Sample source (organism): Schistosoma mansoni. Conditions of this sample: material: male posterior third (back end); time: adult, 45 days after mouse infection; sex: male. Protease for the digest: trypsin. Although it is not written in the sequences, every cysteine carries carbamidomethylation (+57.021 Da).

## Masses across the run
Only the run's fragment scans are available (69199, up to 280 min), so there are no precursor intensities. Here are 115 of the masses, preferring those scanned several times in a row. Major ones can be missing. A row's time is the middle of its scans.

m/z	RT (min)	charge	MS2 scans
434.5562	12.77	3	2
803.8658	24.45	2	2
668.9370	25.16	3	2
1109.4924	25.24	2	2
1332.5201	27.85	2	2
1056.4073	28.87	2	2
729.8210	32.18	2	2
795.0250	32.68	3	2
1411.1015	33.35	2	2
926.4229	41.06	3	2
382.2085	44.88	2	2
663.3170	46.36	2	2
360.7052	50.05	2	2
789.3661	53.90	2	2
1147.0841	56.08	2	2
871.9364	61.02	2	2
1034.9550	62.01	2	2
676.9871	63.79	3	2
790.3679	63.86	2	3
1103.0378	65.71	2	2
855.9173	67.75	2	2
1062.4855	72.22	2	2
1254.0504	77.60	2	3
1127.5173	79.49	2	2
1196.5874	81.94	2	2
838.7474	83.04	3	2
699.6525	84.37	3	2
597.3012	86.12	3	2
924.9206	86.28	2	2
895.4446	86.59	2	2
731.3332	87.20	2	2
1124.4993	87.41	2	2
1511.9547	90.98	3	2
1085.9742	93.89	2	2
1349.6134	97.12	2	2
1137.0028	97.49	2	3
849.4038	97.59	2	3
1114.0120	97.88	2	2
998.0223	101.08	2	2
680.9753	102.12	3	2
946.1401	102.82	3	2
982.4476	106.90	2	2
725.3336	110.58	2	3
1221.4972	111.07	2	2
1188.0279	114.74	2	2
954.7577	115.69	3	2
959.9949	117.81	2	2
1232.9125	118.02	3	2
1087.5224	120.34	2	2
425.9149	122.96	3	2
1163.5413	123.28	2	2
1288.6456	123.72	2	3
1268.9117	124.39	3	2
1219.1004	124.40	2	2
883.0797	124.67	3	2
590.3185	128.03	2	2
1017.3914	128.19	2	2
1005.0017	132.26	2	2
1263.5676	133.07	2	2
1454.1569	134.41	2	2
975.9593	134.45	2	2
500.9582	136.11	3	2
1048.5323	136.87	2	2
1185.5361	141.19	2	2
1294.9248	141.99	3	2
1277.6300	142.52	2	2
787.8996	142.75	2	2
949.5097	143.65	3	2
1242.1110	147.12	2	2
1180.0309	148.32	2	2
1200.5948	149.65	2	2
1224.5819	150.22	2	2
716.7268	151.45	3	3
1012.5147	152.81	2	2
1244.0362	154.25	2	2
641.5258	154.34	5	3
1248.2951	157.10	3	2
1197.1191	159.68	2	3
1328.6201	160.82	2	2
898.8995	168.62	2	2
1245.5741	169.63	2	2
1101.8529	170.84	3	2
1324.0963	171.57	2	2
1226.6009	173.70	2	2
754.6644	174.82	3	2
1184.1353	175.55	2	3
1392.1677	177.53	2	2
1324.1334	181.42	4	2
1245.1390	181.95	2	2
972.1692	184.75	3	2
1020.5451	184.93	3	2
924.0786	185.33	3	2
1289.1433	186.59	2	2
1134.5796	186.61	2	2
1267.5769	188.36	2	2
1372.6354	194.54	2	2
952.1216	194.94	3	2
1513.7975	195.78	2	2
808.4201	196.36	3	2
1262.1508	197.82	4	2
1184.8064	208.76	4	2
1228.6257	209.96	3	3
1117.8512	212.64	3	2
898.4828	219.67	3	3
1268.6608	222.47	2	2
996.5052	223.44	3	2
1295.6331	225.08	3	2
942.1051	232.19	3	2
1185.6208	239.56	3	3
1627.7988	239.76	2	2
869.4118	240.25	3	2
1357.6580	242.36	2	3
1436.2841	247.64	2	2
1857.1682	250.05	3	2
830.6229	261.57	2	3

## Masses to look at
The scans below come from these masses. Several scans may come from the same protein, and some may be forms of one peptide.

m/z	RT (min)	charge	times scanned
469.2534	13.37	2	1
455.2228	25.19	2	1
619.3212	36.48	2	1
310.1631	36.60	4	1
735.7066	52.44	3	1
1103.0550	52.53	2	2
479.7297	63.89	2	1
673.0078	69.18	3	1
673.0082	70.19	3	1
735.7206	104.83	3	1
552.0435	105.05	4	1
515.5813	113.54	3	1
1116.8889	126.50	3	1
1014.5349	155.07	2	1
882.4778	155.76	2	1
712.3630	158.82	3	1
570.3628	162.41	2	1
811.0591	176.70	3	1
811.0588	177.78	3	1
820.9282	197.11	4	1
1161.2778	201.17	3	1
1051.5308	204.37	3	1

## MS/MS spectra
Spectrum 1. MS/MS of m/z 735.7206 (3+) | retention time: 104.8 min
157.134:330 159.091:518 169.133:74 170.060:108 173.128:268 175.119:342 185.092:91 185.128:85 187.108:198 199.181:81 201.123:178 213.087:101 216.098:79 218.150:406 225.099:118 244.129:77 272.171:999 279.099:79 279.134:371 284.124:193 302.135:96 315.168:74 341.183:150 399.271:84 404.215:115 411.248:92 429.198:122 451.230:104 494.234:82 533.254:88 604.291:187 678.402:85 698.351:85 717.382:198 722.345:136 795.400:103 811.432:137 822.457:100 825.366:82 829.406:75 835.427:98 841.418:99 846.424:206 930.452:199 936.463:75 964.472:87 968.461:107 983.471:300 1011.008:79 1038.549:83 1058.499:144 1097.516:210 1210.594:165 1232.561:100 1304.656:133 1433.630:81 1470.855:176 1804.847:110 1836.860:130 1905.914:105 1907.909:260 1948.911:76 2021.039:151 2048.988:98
Rank 1: AIPDKGVNSIINHELAEADAK
Probability: 0.99
Protein: Annexin B22 (Smp_074150, C4QH88)
Marked peaks: 157.134 = a2; 185.128 = b2; 201.123 = y2-NH3; 218.150 = y2; 315.168 = y3-H2O; 341.183 = PDK internal; 404.215 = y4; 451.230 = HELA internal; 494.234 = INHE internal; 533.254 = y5; 604.291 = y6; 717.382 = y7; 829.406 = y8-NH3; 846.424 = y8; 983.471 = y9; 1011.008 = y19^2; 1097.516 = y10; 1210.594 = y11; 2021.039 = y19

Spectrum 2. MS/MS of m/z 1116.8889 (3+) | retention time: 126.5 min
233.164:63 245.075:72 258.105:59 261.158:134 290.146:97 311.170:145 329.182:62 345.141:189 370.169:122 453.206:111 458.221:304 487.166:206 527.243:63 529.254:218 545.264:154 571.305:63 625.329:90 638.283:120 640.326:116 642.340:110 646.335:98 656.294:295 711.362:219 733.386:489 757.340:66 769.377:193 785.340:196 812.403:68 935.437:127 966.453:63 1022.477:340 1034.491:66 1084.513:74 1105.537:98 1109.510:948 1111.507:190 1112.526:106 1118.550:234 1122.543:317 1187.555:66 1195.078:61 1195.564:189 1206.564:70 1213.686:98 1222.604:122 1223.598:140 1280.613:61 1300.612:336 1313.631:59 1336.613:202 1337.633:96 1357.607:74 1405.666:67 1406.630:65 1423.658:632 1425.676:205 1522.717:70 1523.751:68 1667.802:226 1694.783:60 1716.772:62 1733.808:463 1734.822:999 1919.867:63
Rank 1: none found

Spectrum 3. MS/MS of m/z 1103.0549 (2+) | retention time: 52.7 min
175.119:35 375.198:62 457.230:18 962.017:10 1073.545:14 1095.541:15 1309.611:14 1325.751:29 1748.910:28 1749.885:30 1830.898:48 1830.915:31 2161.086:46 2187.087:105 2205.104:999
Rank 1: HYRPTIKPTTGFSASADAER
Probability: 0.60
Protein: Annexin B22 (Smp_074150, C4QH88), if the peptide is right
Marked peaks: 175.119 = y1; 375.198 = y3; 457.230 = b3; 1309.611 = y13; 1830.915 = b17; 2205.104 = p

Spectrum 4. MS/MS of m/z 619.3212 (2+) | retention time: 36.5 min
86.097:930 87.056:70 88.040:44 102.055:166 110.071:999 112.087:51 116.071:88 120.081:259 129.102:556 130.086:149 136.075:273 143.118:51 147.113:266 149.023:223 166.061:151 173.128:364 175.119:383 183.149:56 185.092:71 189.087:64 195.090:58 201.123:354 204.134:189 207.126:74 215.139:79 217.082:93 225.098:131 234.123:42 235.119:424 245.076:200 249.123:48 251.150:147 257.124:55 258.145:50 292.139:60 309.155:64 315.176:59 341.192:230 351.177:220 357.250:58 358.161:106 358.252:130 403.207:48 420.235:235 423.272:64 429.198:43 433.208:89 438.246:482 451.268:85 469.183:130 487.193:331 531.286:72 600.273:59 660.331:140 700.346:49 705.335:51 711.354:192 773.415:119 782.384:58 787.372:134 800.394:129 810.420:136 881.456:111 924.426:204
Rank 1: SLIHSFDPHGK
Probability: 0.99
Protein: Annexin B22 (Smp_074150, C4QH88)
Marked peaks: 86.097 = imm(L/I); 88.040 = imm(D); 110.071 = imm(H); 120.081 = imm(F); 129.102 = y1-H2O; 130.086 = y1-NH3; 147.113 = y1; 173.128 = a2; 195.090 = HG internal; 201.123 = b2; 204.134 = y2; 207.126 = PH-CO internal; 225.098 = HS internal; 235.119 = PH internal; 251.150 = IH internal; 292.139 = PHG internal; 341.192 = y3; 420.235 = y4-H2O; 423.272 = a4; 438.246 = y4; 451.268 = b4; 487.193 = HSFD internal; 700.346 = y6; 782.384 = b7-H2O; 787.372 = y7; 800.394 = b7; 924.426 = y8

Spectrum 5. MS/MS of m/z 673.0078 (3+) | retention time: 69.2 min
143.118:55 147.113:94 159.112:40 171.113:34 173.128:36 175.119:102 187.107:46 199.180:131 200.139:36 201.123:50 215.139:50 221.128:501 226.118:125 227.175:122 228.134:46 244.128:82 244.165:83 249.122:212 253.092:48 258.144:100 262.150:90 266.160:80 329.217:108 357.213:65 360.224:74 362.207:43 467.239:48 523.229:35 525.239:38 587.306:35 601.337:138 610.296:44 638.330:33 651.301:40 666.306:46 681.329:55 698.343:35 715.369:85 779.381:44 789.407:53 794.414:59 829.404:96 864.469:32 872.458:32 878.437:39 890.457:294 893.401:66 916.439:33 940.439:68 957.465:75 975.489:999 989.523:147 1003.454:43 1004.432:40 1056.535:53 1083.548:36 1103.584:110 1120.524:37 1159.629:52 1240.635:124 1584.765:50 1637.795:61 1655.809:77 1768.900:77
Rank 1: TFLATQDHKPYNPIESR
Probability: 0.99
Protein: PPM-type phosphatase domain-containing protein (G4V8G2)
Marked peaks: 175.119 = y1; 221.128 = a2; 244.128 = y4-NH3^2; 249.122 = b2; 253.092 = DH internal; 262.150 = y2; 266.160 = HK internal; 362.207 = b3; 601.337 = y5; 698.343 = y6-NH3; 715.369 = y6; 878.437 = y7; 957.465 = y8-H2O; 975.489 = y8; 1103.584 = y9; 1240.635 = y10; 1584.765 = y13; 1637.795 = y14-H2O; 1655.809 = y14; 1768.900 = y15

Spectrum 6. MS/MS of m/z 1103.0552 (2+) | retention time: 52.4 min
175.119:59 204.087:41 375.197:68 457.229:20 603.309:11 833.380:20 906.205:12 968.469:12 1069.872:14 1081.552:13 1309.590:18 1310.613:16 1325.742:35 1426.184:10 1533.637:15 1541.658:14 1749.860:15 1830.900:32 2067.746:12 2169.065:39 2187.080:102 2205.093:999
Rank 1: HYRPTIKPTTGFSASADAER
Probability: 0.60
Protein: Annexin B22 (Smp_074150, C4QH88), if the peptide is right
Marked peaks: 175.119 = y1; 375.197 = y3; 457.229 = b3; 1309.590 = y13; 1830.900 = b17; 2205.093 = p

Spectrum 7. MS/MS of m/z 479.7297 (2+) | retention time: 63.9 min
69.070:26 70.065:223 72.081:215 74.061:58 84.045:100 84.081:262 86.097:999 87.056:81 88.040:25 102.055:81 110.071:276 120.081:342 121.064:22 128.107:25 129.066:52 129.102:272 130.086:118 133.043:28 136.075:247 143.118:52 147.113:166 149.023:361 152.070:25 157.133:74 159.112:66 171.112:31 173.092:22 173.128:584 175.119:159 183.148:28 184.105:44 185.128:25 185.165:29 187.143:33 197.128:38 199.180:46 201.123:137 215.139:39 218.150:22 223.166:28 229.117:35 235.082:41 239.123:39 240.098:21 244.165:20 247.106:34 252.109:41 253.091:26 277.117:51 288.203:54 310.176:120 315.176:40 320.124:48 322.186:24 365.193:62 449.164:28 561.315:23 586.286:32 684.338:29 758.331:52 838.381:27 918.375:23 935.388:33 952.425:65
Rank 1: SLGDFEYK
Probability: 0.98
Protein: PPM-type phosphatase domain-containing protein (G4V8G2)
Marked peaks: 84.045 = imm(E-H2O); 84.081 = imm(K-NH3); 86.097 = imm(L/I); 88.040 = imm(D); 102.055 = imm(E); 120.081 = imm(F); 129.102 = y1-H2O; 130.086 = y1-NH3; 136.075 = imm(Y); 143.118 = LG-CO internal; 147.113 = y1; 171.112 = LG internal; 173.128 = a2; 201.123 = b2; 277.117 = FE internal; 310.176 = y2; 320.124 = GDF internal; 449.164 = GDFE internal; 586.286 = y4; 758.331 = y6

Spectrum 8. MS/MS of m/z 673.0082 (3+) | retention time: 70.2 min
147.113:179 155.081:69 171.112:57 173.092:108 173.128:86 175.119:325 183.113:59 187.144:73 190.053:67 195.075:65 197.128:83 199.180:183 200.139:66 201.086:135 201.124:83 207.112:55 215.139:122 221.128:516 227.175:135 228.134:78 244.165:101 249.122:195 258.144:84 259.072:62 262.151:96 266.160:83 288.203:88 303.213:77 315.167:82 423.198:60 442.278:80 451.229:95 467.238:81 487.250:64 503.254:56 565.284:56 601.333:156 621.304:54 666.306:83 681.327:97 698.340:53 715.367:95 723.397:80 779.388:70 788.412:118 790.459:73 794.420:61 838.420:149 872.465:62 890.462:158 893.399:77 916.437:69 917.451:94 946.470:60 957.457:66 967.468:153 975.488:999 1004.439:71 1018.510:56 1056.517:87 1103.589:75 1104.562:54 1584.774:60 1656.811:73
Same precursor as scan 5. Shared peaks include scan 5's b2, y1, y2, y5, y6, y8, y9 and y13.
Rank 1: TFLATQDHKPYNPIESR
Probability: 0.99
Protein: PPM-type phosphatase domain-containing protein (G4V8G2)
Marked peaks: 175.119 = y1; 221.128 = a2; 249.122 = b2; 262.151 = y2; 487.250 = y4-NH3; 601.333 = y5; 698.340 = y6-NH3; 715.367 = y6; 975.488 = y8; 1103.589 = y9; 1584.774 = y13

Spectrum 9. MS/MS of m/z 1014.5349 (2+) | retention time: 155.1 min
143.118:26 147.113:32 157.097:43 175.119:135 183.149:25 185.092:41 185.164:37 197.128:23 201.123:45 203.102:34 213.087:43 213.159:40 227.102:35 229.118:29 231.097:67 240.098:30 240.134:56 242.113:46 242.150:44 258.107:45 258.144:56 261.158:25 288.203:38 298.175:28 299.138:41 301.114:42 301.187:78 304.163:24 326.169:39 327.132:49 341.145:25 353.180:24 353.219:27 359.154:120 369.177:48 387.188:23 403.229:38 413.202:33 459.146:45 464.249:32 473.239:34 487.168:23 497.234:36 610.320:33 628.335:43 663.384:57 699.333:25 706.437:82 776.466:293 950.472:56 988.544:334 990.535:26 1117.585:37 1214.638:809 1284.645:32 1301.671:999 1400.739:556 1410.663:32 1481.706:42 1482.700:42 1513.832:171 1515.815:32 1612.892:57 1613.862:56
Rank 1: GVTEQLVSPEPDIFIVER
Probability: 0.99
Protein: PPM-type phosphatase domain-containing protein (G4V8G2)
Marked peaks: 157.097 = b2; 175.119 = y1; 185.092 = SP internal; 185.164 = LV-CO internal; 201.123 = VT internal; 203.102 = TE-CO internal; 213.087 = PD internal; 213.159 = LV internal; 227.102 = PE internal; 229.118 = DI internal; 231.097 = TE internal; 240.098 = EQ-H2O internal; 240.134 = b3-H2O; 242.150 = QL internal; 258.107 = EQ internal; 258.144 = b3; 261.158 = IF internal; 304.163 = y2; 326.169 = PDI internal; 341.145 = TEQ-H2O internal; 359.154 = TEQ internal; 369.177 = b4-H2O; 387.188 = b4; 403.229 = y3; 413.202 = VSPE internal; 473.239 = PDIF internal; 497.234 = b5-H2O; 610.320 = b6-H2O; 628.335 = b6; 663.384 = y5; 699.333 = PEPDIF internal; 776.466 = y6; 988.544 = y8; 1117.585 = y9; 1214.638 = y10; 1284.645 = y11-NH3; 1301.671 = y11; 1400.739 = y12; 1513.832 = y13

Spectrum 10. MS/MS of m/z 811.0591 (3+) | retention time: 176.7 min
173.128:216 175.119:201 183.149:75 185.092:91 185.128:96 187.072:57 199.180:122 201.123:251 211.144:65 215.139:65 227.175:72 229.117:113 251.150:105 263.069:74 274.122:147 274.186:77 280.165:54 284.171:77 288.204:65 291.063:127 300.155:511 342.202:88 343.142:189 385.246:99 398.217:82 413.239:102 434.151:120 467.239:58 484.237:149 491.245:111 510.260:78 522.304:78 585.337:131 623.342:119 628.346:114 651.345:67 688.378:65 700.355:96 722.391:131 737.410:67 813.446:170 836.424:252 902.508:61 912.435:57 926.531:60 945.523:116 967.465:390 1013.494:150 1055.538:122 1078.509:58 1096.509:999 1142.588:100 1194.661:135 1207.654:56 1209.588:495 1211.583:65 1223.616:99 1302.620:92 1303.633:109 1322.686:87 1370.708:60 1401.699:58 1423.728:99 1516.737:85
Rank 1: LCCLPSLADVCSEILDTSLHK
Probability: 0.90
Protein: PPM-type phosphatase domain-containing protein (G4V8G2)
Marked peaks: 274.122 = b2; 284.171 = y2; 398.217 = y7-H2O^2; 434.151 = b3; 585.337 = y5; 700.355 = y6; 813.446 = y7; 926.531 = y8; 1142.588 = y10; 1302.620 = y11; 1303.633 = y11 13C; 1401.699 = y12; 1516.737 = y13

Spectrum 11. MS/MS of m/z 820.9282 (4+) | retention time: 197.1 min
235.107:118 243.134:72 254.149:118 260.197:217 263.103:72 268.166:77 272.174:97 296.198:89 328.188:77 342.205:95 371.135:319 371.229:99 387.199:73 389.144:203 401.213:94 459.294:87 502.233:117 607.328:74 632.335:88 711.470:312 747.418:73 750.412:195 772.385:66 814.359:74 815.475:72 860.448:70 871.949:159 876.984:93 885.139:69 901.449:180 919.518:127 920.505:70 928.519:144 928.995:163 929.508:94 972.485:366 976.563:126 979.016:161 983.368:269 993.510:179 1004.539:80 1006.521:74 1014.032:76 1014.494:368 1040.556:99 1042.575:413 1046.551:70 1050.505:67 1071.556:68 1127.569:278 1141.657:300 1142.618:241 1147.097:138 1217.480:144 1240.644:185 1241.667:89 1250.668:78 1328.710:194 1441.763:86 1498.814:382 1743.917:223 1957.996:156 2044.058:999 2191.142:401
Rank 1: KETCGDYEYALLSLVQAERDDIPILQLK
Probability: 0.60
Protein: Annexin B22 (Smp_074150, C4QH88), if the peptide is right
Marked peaks: 260.197 = y2; 371.229 = y3-NH3; 711.470 = y6; 919.518 = y16^2; 983.368 = b8; 1217.480 = b10

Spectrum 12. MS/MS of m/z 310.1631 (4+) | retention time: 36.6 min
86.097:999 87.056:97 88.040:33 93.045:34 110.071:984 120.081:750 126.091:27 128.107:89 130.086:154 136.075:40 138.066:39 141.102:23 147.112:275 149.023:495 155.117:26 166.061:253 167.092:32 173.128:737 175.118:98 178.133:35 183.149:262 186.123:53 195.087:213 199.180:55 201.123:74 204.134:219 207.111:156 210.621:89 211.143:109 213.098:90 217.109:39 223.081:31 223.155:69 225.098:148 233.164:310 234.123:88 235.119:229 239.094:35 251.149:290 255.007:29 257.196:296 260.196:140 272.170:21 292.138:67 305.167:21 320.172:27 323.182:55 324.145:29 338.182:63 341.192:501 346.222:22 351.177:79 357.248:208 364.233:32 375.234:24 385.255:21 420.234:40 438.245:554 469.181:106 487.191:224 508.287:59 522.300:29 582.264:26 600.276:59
The same neutral mass as scan 4, at another charge and at about the same time. Recurring here: scan 4's b2, y1, y2, y3 and y4.
Rank 1: SLIHSFDPHGK
Probability: 0.99
Protein: Annexin B22 (Smp_074150, C4QH88)
Marked peaks: 86.097 = imm(L/I); 88.040 = imm(D); 110.071 = imm(H); 120.081 = imm(F); 130.086 = y1-NH3; 147.112 = y1; 167.092 = HG-CO internal; 173.128 = a2; 186.123 = y2-H2O; 195.087 = HG internal; 201.123 = b2; 204.134 = y2; 223.155 = IH-CO internal; 225.098 = HS internal; 235.119 = PH internal; 251.149 = IH internal; 292.138 = PHG internal; 320.172 = IHS-H2O internal; 323.182 = y3-H2O; 338.182 = IHS internal; 341.192 = y3; 364.233 = LIH internal; 420.234 = y4-H2O; 438.245 = y4; 487.191 = HSFD internal

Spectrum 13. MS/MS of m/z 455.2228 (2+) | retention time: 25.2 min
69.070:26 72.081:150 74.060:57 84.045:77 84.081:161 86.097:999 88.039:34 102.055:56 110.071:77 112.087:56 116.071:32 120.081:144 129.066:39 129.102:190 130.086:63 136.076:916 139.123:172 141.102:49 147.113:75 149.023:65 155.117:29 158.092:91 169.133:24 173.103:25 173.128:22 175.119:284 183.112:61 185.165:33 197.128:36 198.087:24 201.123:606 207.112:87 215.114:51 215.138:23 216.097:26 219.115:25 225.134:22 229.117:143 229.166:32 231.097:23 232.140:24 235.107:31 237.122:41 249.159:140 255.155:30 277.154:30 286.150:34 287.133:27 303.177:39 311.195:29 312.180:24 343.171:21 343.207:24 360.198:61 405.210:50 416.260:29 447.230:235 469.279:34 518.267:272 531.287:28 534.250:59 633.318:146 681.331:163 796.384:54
Rank 1: DLYASGAGR
Probability: 0.99
Protein: Annexin B22 (Smp_074150, C4QH88)
Marked peaks: 86.097 = imm(L/I); 88.039 = a1; 112.087 = imm(R-NH3); 129.066 = GA internal; 136.076 = imm(Y); 158.092 = y1-NH3; 175.119 = y1; 198.087 = ASG-H2O internal; 201.123 = a2; 207.112 = YA-CO internal; 215.114 = y2-NH3; 216.097 = ASG internal; 229.117 = b2; 232.140 = y2; 235.107 = YA internal; 249.159 = LY-CO internal; 277.154 = LY internal; 286.150 = y3-NH3; 287.133 = ASGA internal; 303.177 = y3; 343.171 = y4-NH3; 360.198 = y4; 447.230 = y5; 518.267 = y6; 681.331 = y7

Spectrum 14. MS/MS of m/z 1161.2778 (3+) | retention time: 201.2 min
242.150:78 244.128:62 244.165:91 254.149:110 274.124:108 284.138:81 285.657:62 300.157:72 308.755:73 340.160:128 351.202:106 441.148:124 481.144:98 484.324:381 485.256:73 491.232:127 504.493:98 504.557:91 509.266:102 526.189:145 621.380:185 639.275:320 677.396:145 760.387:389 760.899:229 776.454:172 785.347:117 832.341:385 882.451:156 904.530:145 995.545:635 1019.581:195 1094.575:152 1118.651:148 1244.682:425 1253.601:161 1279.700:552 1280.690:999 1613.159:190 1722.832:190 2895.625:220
Rank 1: AGIPPGVLNVVTAAVDDNGAEEIGNILCTHPIVR
Probability: 0.60
Protein: Putative succinate semialdehyde dehydrogenase (A0A3Q0KRE5), if the peptide is right
Marked peaks: 242.150 = b3; 244.128 = TAA internal; 254.149 = PGV internal; 300.157 = EIG internal; 351.202 = PPGV internal; 484.324 = y4; 621.380 = y5; 882.451 = y7; 995.545 = y8; 1118.651 = b12; 1279.700 = y11

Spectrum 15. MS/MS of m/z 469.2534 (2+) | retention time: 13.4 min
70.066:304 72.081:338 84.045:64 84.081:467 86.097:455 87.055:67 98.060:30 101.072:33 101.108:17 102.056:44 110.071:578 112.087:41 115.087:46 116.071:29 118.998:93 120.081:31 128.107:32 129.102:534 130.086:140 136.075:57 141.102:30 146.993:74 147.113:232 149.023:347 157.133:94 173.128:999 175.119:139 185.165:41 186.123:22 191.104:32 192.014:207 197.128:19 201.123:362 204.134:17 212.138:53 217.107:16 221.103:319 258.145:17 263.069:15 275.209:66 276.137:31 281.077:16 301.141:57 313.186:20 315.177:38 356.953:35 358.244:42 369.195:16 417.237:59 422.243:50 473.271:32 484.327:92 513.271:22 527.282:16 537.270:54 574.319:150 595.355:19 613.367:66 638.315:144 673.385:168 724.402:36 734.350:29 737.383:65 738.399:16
Rank 1: SLVTDM[Oxidation]KK
Probability: 0.99
Protein: Annexin B22 (Smp_074150, C4QH88)
Marked peaks: 72.081 = imm(V); 84.081 = imm(K-NH3); 86.097 = imm(L/I); 101.108 = imm(K); 129.102 = y1-H2O; 130.086 = y1-NH3; 147.113 = y1; 173.128 = a2; 201.123 = b2; 275.209 = y2; 358.244 = y3-CH4SO; 369.195 = y6^2; 422.243 = y3; 473.271 = y4-CH4SO; 537.270 = y4; 574.319 = y5-CH4SO; 638.315 = y5; 673.385 = y6-CH4SO; 737.383 = y6

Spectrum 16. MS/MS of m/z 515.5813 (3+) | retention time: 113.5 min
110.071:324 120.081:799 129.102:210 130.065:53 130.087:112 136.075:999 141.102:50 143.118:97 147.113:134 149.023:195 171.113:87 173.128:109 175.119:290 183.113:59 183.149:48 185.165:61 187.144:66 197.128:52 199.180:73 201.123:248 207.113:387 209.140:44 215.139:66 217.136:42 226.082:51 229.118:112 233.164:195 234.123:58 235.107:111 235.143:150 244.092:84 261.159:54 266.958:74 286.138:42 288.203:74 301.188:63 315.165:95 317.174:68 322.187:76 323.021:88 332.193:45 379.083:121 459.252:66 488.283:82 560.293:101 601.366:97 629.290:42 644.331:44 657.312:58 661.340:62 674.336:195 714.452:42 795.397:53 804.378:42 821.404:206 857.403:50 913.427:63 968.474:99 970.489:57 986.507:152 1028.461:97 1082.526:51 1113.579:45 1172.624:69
Rank 1: AYVENFFNTHFR
Probability: 0.99
Protein: PPM-type phosphatase domain-containing protein (G4V8G2)
Marked peaks: 110.071 = imm(H); 120.081 = imm(F); 136.075 = imm(Y); 175.119 = y1; 201.123 = VE-CO internal; 207.113 = a2; 226.082 = EN-H2O internal; 229.118 = VE internal; 235.107 = b2; 244.092 = EN internal; 322.187 = y2; 560.293 = y4; 657.312 = y5-NH3; 674.336 = y5; 804.378 = y6-NH3; 821.404 = y6; 968.474 = y7

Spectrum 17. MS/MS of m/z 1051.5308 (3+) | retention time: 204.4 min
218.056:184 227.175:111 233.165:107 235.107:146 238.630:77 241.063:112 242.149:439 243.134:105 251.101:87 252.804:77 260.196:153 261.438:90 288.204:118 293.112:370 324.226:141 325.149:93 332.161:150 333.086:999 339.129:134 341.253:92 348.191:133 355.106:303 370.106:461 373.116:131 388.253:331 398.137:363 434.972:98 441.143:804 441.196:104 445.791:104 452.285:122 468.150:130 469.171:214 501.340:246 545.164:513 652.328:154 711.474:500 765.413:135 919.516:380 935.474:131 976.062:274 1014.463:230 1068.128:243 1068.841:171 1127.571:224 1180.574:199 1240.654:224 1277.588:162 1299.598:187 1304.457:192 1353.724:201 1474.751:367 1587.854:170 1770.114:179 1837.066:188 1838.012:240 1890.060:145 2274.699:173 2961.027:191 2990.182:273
Rank 1: ETCGDYEYALLSLVQAERDDIPILQLK
Probability: 0.90
Protein: Annexin B22 (Smp_074150, C4QH88)
Marked peaks: 260.196 = y2; 324.226 = IPI internal; 333.086 = CGD internal; 348.191 = YAL internal; 373.116 = b3-H2O; 388.253 = y3; 441.196 = DDIP internal; 452.285 = PILQ internal; 501.340 = y4; 545.164 = b5-H2O; 711.474 = y6; 919.516 = y16^2; 976.062 = y17^2; 1068.128 = y19^2; 1838.012 = y16

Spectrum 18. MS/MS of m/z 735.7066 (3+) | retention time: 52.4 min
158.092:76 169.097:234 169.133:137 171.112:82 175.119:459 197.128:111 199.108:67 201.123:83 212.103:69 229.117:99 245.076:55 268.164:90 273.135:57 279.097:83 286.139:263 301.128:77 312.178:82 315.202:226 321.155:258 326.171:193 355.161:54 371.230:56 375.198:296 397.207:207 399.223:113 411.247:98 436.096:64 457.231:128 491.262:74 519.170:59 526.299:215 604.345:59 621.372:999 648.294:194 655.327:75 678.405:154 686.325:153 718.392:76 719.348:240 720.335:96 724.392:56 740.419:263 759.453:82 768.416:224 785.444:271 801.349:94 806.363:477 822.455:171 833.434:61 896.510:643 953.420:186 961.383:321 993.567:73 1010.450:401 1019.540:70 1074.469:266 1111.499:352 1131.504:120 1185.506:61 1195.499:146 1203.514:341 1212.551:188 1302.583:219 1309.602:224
Rank 1: HYRPTIKPTTGFSASADAER
Probability: 0.99
Protein: Annexin B22 (Smp_074150, C4QH88)
Marked peaks: 158.092 = y1-NH3; 175.119 = y1; 229.117 = b3^2; 273.135 = a2; 301.128 = b2; 375.198 = y3; 457.231 = b3; 648.294 = y6; 655.327 = b5; 719.348 = y14^2; 740.419 = a6; 768.416 = b6; 806.363 = y8; 896.510 = b7; 953.420 = y9; 993.567 = b8; 1010.450 = y10; 1111.499 = y11; 1212.551 = y12; 1309.602 = y13
Probable co-eluting peptide: APVEICDCPNPAK, charge 2, m/z 735.84; its peaks: 169.097 = b2; 268.164 = b3; 315.202 = y3; 397.207 = b4; 526.299 = y5; 686.325 = y6; 801.349 = y7; 961.383 = y8; 1074.469 = y9; 1203.514 = y10; 1302.583 = y11

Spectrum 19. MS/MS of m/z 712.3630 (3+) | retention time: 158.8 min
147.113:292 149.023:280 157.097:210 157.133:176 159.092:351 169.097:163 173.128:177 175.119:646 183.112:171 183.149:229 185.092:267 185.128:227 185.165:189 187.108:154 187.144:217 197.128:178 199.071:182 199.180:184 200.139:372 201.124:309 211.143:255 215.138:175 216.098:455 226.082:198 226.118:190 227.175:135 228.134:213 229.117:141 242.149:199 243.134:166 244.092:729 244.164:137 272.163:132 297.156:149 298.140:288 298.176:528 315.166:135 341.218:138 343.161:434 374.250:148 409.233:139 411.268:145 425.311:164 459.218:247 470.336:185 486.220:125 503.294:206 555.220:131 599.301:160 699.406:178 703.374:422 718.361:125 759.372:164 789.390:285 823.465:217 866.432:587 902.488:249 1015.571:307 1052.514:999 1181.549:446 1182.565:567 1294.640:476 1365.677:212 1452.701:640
Rank 1: NEVLAGVSALEWYAEEAKR
Probability: 0.99
Protein: Putative succinate semialdehyde dehydrogenase (A0A3Q0KRE5)
Marked peaks: 157.097 = GV internal; 157.133 = LA-CO internal; 159.092 = imm(W); 169.097 = VS-H2O internal; 175.119 = y1; 185.128 = LA internal; 187.108 = VS internal; 200.139 = AK internal; 201.124 = EV-CO internal; 215.138 = LE-CO internal; 216.098 = a2; 226.082 = b2-H2O; 228.134 = AGV internal; 229.117 = EV internal; 242.149 = LAG internal; 243.134 = LE internal; 244.092 = b2; 315.166 = a3; 341.218 = VLAG internal; 343.161 = b3; 374.250 = y3; 503.294 = y4; 703.374 = y6; 866.432 = y7; 1052.514 = y8; 1181.549 = y9; 1294.640 = y10; 1365.677 = y11; 1452.701 = y12

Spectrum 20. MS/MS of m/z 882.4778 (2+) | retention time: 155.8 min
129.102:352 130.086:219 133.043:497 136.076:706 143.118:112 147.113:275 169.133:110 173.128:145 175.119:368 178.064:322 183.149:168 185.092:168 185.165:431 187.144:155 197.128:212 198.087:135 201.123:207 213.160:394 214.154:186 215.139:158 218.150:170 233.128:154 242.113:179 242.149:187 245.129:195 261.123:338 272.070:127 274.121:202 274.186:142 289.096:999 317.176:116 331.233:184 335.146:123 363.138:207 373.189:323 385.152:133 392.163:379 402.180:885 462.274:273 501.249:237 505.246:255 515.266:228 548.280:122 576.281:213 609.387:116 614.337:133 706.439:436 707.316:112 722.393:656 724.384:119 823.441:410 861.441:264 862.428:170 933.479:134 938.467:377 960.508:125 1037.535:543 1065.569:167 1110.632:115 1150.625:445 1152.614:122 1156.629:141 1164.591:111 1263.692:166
Rank 1: VLCQLIVDTPYMLAK
Probability: 0.99
Protein: Annexin B22 (Smp_074150, C4QH88)
Marked peaks: 129.102 = y1-H2O; 130.086 = y1-NH3; 133.043 = imm(C(cam)); 136.076 = imm(Y); 147.113 = y1; 185.165 = a2; 201.123 = y2-NH3; 213.160 = b2; 218.150 = y2; 331.233 = y3; 373.189 = b3; 392.163 = PYM internal; 402.180 = LCQ internal; 462.274 = y4; 501.249 = b4; 505.246 = PYML internal; 515.266 = LCQL internal; 576.281 = PYMLA internal; 614.337 = b5; 722.393 = y6; 823.441 = y7; 938.467 = y8; 1037.535 = y9; 1150.625 = y10; 1263.692 = y11

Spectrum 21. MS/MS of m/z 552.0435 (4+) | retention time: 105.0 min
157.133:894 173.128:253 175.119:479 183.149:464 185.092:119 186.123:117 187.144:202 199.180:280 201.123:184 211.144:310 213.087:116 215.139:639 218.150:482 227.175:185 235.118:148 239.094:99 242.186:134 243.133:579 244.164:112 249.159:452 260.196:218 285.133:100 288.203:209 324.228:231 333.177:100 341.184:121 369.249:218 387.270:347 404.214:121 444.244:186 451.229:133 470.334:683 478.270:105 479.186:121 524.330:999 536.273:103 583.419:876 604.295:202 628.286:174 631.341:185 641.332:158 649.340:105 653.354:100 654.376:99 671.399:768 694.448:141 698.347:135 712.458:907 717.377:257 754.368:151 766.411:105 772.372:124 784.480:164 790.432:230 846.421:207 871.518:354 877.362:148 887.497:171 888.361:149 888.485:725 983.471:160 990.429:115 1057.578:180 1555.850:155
The same neutral mass as scan 1, in a different charge state and at about the same time. Shared peaks include scan 1's y2, y4, y6, y7, y8 and y9.
Rank 1: AIPDKGVNSIINHELAEADAK
Probability: 0.90
Protein: Annexin B22 (Smp_074150, C4QH88)
Marked peaks: 157.133 = a2; 201.123 = y2-NH3; 218.150 = y2; 333.177 = y3; 404.214 = y4; 604.295 = y6; 717.377 = y7; 754.368 = y14-NH3^2; 846.421 = y8; 983.471 = y9

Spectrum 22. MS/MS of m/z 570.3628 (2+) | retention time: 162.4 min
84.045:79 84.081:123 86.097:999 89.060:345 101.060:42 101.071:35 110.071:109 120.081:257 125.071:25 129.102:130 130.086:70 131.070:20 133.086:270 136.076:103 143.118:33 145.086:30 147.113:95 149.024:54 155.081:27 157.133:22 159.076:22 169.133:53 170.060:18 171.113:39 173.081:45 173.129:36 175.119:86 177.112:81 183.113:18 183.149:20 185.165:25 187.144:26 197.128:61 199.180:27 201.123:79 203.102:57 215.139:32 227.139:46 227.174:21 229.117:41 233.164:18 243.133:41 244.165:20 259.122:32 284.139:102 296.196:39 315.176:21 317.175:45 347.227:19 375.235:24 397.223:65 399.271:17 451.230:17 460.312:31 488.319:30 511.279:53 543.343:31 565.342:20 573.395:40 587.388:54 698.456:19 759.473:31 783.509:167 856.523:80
Rank 1: LGIPWILTVK
Probability: 0.99
Protein: proline--tRNA ligase (A0A3Q0KDH6)
Marked peaks: 84.081 = imm(K-NH3); 86.097 = imm(L/I); 129.102 = y1-H2O; 130.086 = y1-NH3; 143.118 = a2; 147.113 = y1; 171.113 = b2; 347.227 = y3; 397.223 = IPW internal; 460.312 = y4; 573.395 = y5; 759.473 = y6; 856.523 = y7

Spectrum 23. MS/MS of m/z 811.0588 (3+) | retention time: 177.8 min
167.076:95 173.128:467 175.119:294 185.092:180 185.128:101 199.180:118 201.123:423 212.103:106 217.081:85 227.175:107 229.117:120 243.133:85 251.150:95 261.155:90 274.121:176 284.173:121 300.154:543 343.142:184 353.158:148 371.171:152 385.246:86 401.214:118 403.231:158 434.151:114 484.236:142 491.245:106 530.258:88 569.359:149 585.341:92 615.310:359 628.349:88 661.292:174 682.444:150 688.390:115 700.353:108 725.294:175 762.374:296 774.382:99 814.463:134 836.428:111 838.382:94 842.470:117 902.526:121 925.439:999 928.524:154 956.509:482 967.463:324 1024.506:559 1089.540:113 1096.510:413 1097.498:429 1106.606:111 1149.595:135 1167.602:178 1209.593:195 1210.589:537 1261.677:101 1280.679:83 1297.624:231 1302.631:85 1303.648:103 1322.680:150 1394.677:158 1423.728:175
Same precursor as scan 10. Recurring here: scan 10's b2, b3, y2, y5, y6 and y11.
Rank 1: LCCLPSLADVCSEILDTSLHK
Probability: 0.90
Protein: PPM-type phosphatase domain-containing protein (G4V8G2)
Marked peaks: 274.121 = b2; 284.173 = y2; 434.151 = b3; 585.341 = y5; 700.353 = y6; 1302.631 = y11

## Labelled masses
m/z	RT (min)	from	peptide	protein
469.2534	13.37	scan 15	SLVTDM[Oxidation]KK	Smp_074150
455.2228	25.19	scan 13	DLYASGAGR	Smp_074150
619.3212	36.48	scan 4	SLIHSFDPHGK	Smp_074150
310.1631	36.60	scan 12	SLIHSFDPHGK	Smp_074150
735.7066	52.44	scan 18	HYRPTIKPTTGFSASADAER	Smp_074150
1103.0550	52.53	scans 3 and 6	HYRPTIKPTTGFSASADAER (uncertain)	Smp_074150, if the peptide is right
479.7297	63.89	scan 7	SLGDFEYK	PPM-type phosphatase domain-containing protein (G4V8G2)
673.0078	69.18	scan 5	TFLATQDHKPYNPIESR	PPM-type phosphatase domain-containing protein (G4V8G2)
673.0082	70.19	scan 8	TFLATQDHKPYNPIESR	PPM-type phosphatase domain-containing protein (G4V8G2)
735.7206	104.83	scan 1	AIPDKGVNSIINHELAEADAK	Smp_074150
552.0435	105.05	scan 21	AIPDKGVNSIINHELAEADAK	Smp_074150
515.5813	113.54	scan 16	AYVENFFNTHFR	PPM-type phosphatase domain-containing protein (G4V8G2)
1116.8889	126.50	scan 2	unknown	-
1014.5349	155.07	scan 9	GVTEQLVSPEPDIFIVER	PPM-type phosphatase domain-containing protein (G4V8G2)
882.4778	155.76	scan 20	VLCQLIVDTPYMLAK	Smp_074150
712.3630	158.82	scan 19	NEVLAGVSALEWYAEEAKR	Putative succinate semialdehyde dehydrogenase (A0A3Q0KRE5)
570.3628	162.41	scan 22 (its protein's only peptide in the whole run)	LGIPWILTVK	proline--tRNA ligase (A0A3Q0KDH6) (rests on one peptide)
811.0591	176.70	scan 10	LCCLPSLADVCSEILDTSLHK	PPM-type phosphatase domain-containing protein (G4V8G2)
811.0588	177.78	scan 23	LCCLPSLADVCSEILDTSLHK	PPM-type phosphatase domain-containing protein (G4V8G2)
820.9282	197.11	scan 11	KETCGDYEYALLSLVQAERDDIPILQLK (uncertain)	Smp_074150, if the peptide is right
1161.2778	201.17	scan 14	AGIPPGVLNVVTAAVDDNGAEEIGNILCTHPIVR (uncertain)	Putative succinate semialdehyde dehydrogenase (A0A3Q0KRE5), if the peptide is right
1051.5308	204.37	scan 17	ETCGDYEYALLSLVQAERDDIPILQLK	Smp_074150

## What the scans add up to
- Scans 1, 4, 12, 13, 15, 17, 18, 20 and 21: 7 peptides of Annexin B22 (Smp_074150, C4QH88). These scans cover residues 12-42, 99-113 and 163-227 of its 365 residues. Scans 3, 6 and 11 may belong here too.
- Scans 5, 7, 8, 9, 10, 16 and 23: 5 peptides of PPM-type phosphatase domain-containing protein (G4V8G2). These scans cover residues 155-171, 194-201, 207-224, 256-276 and 355-366 of its 380 residues.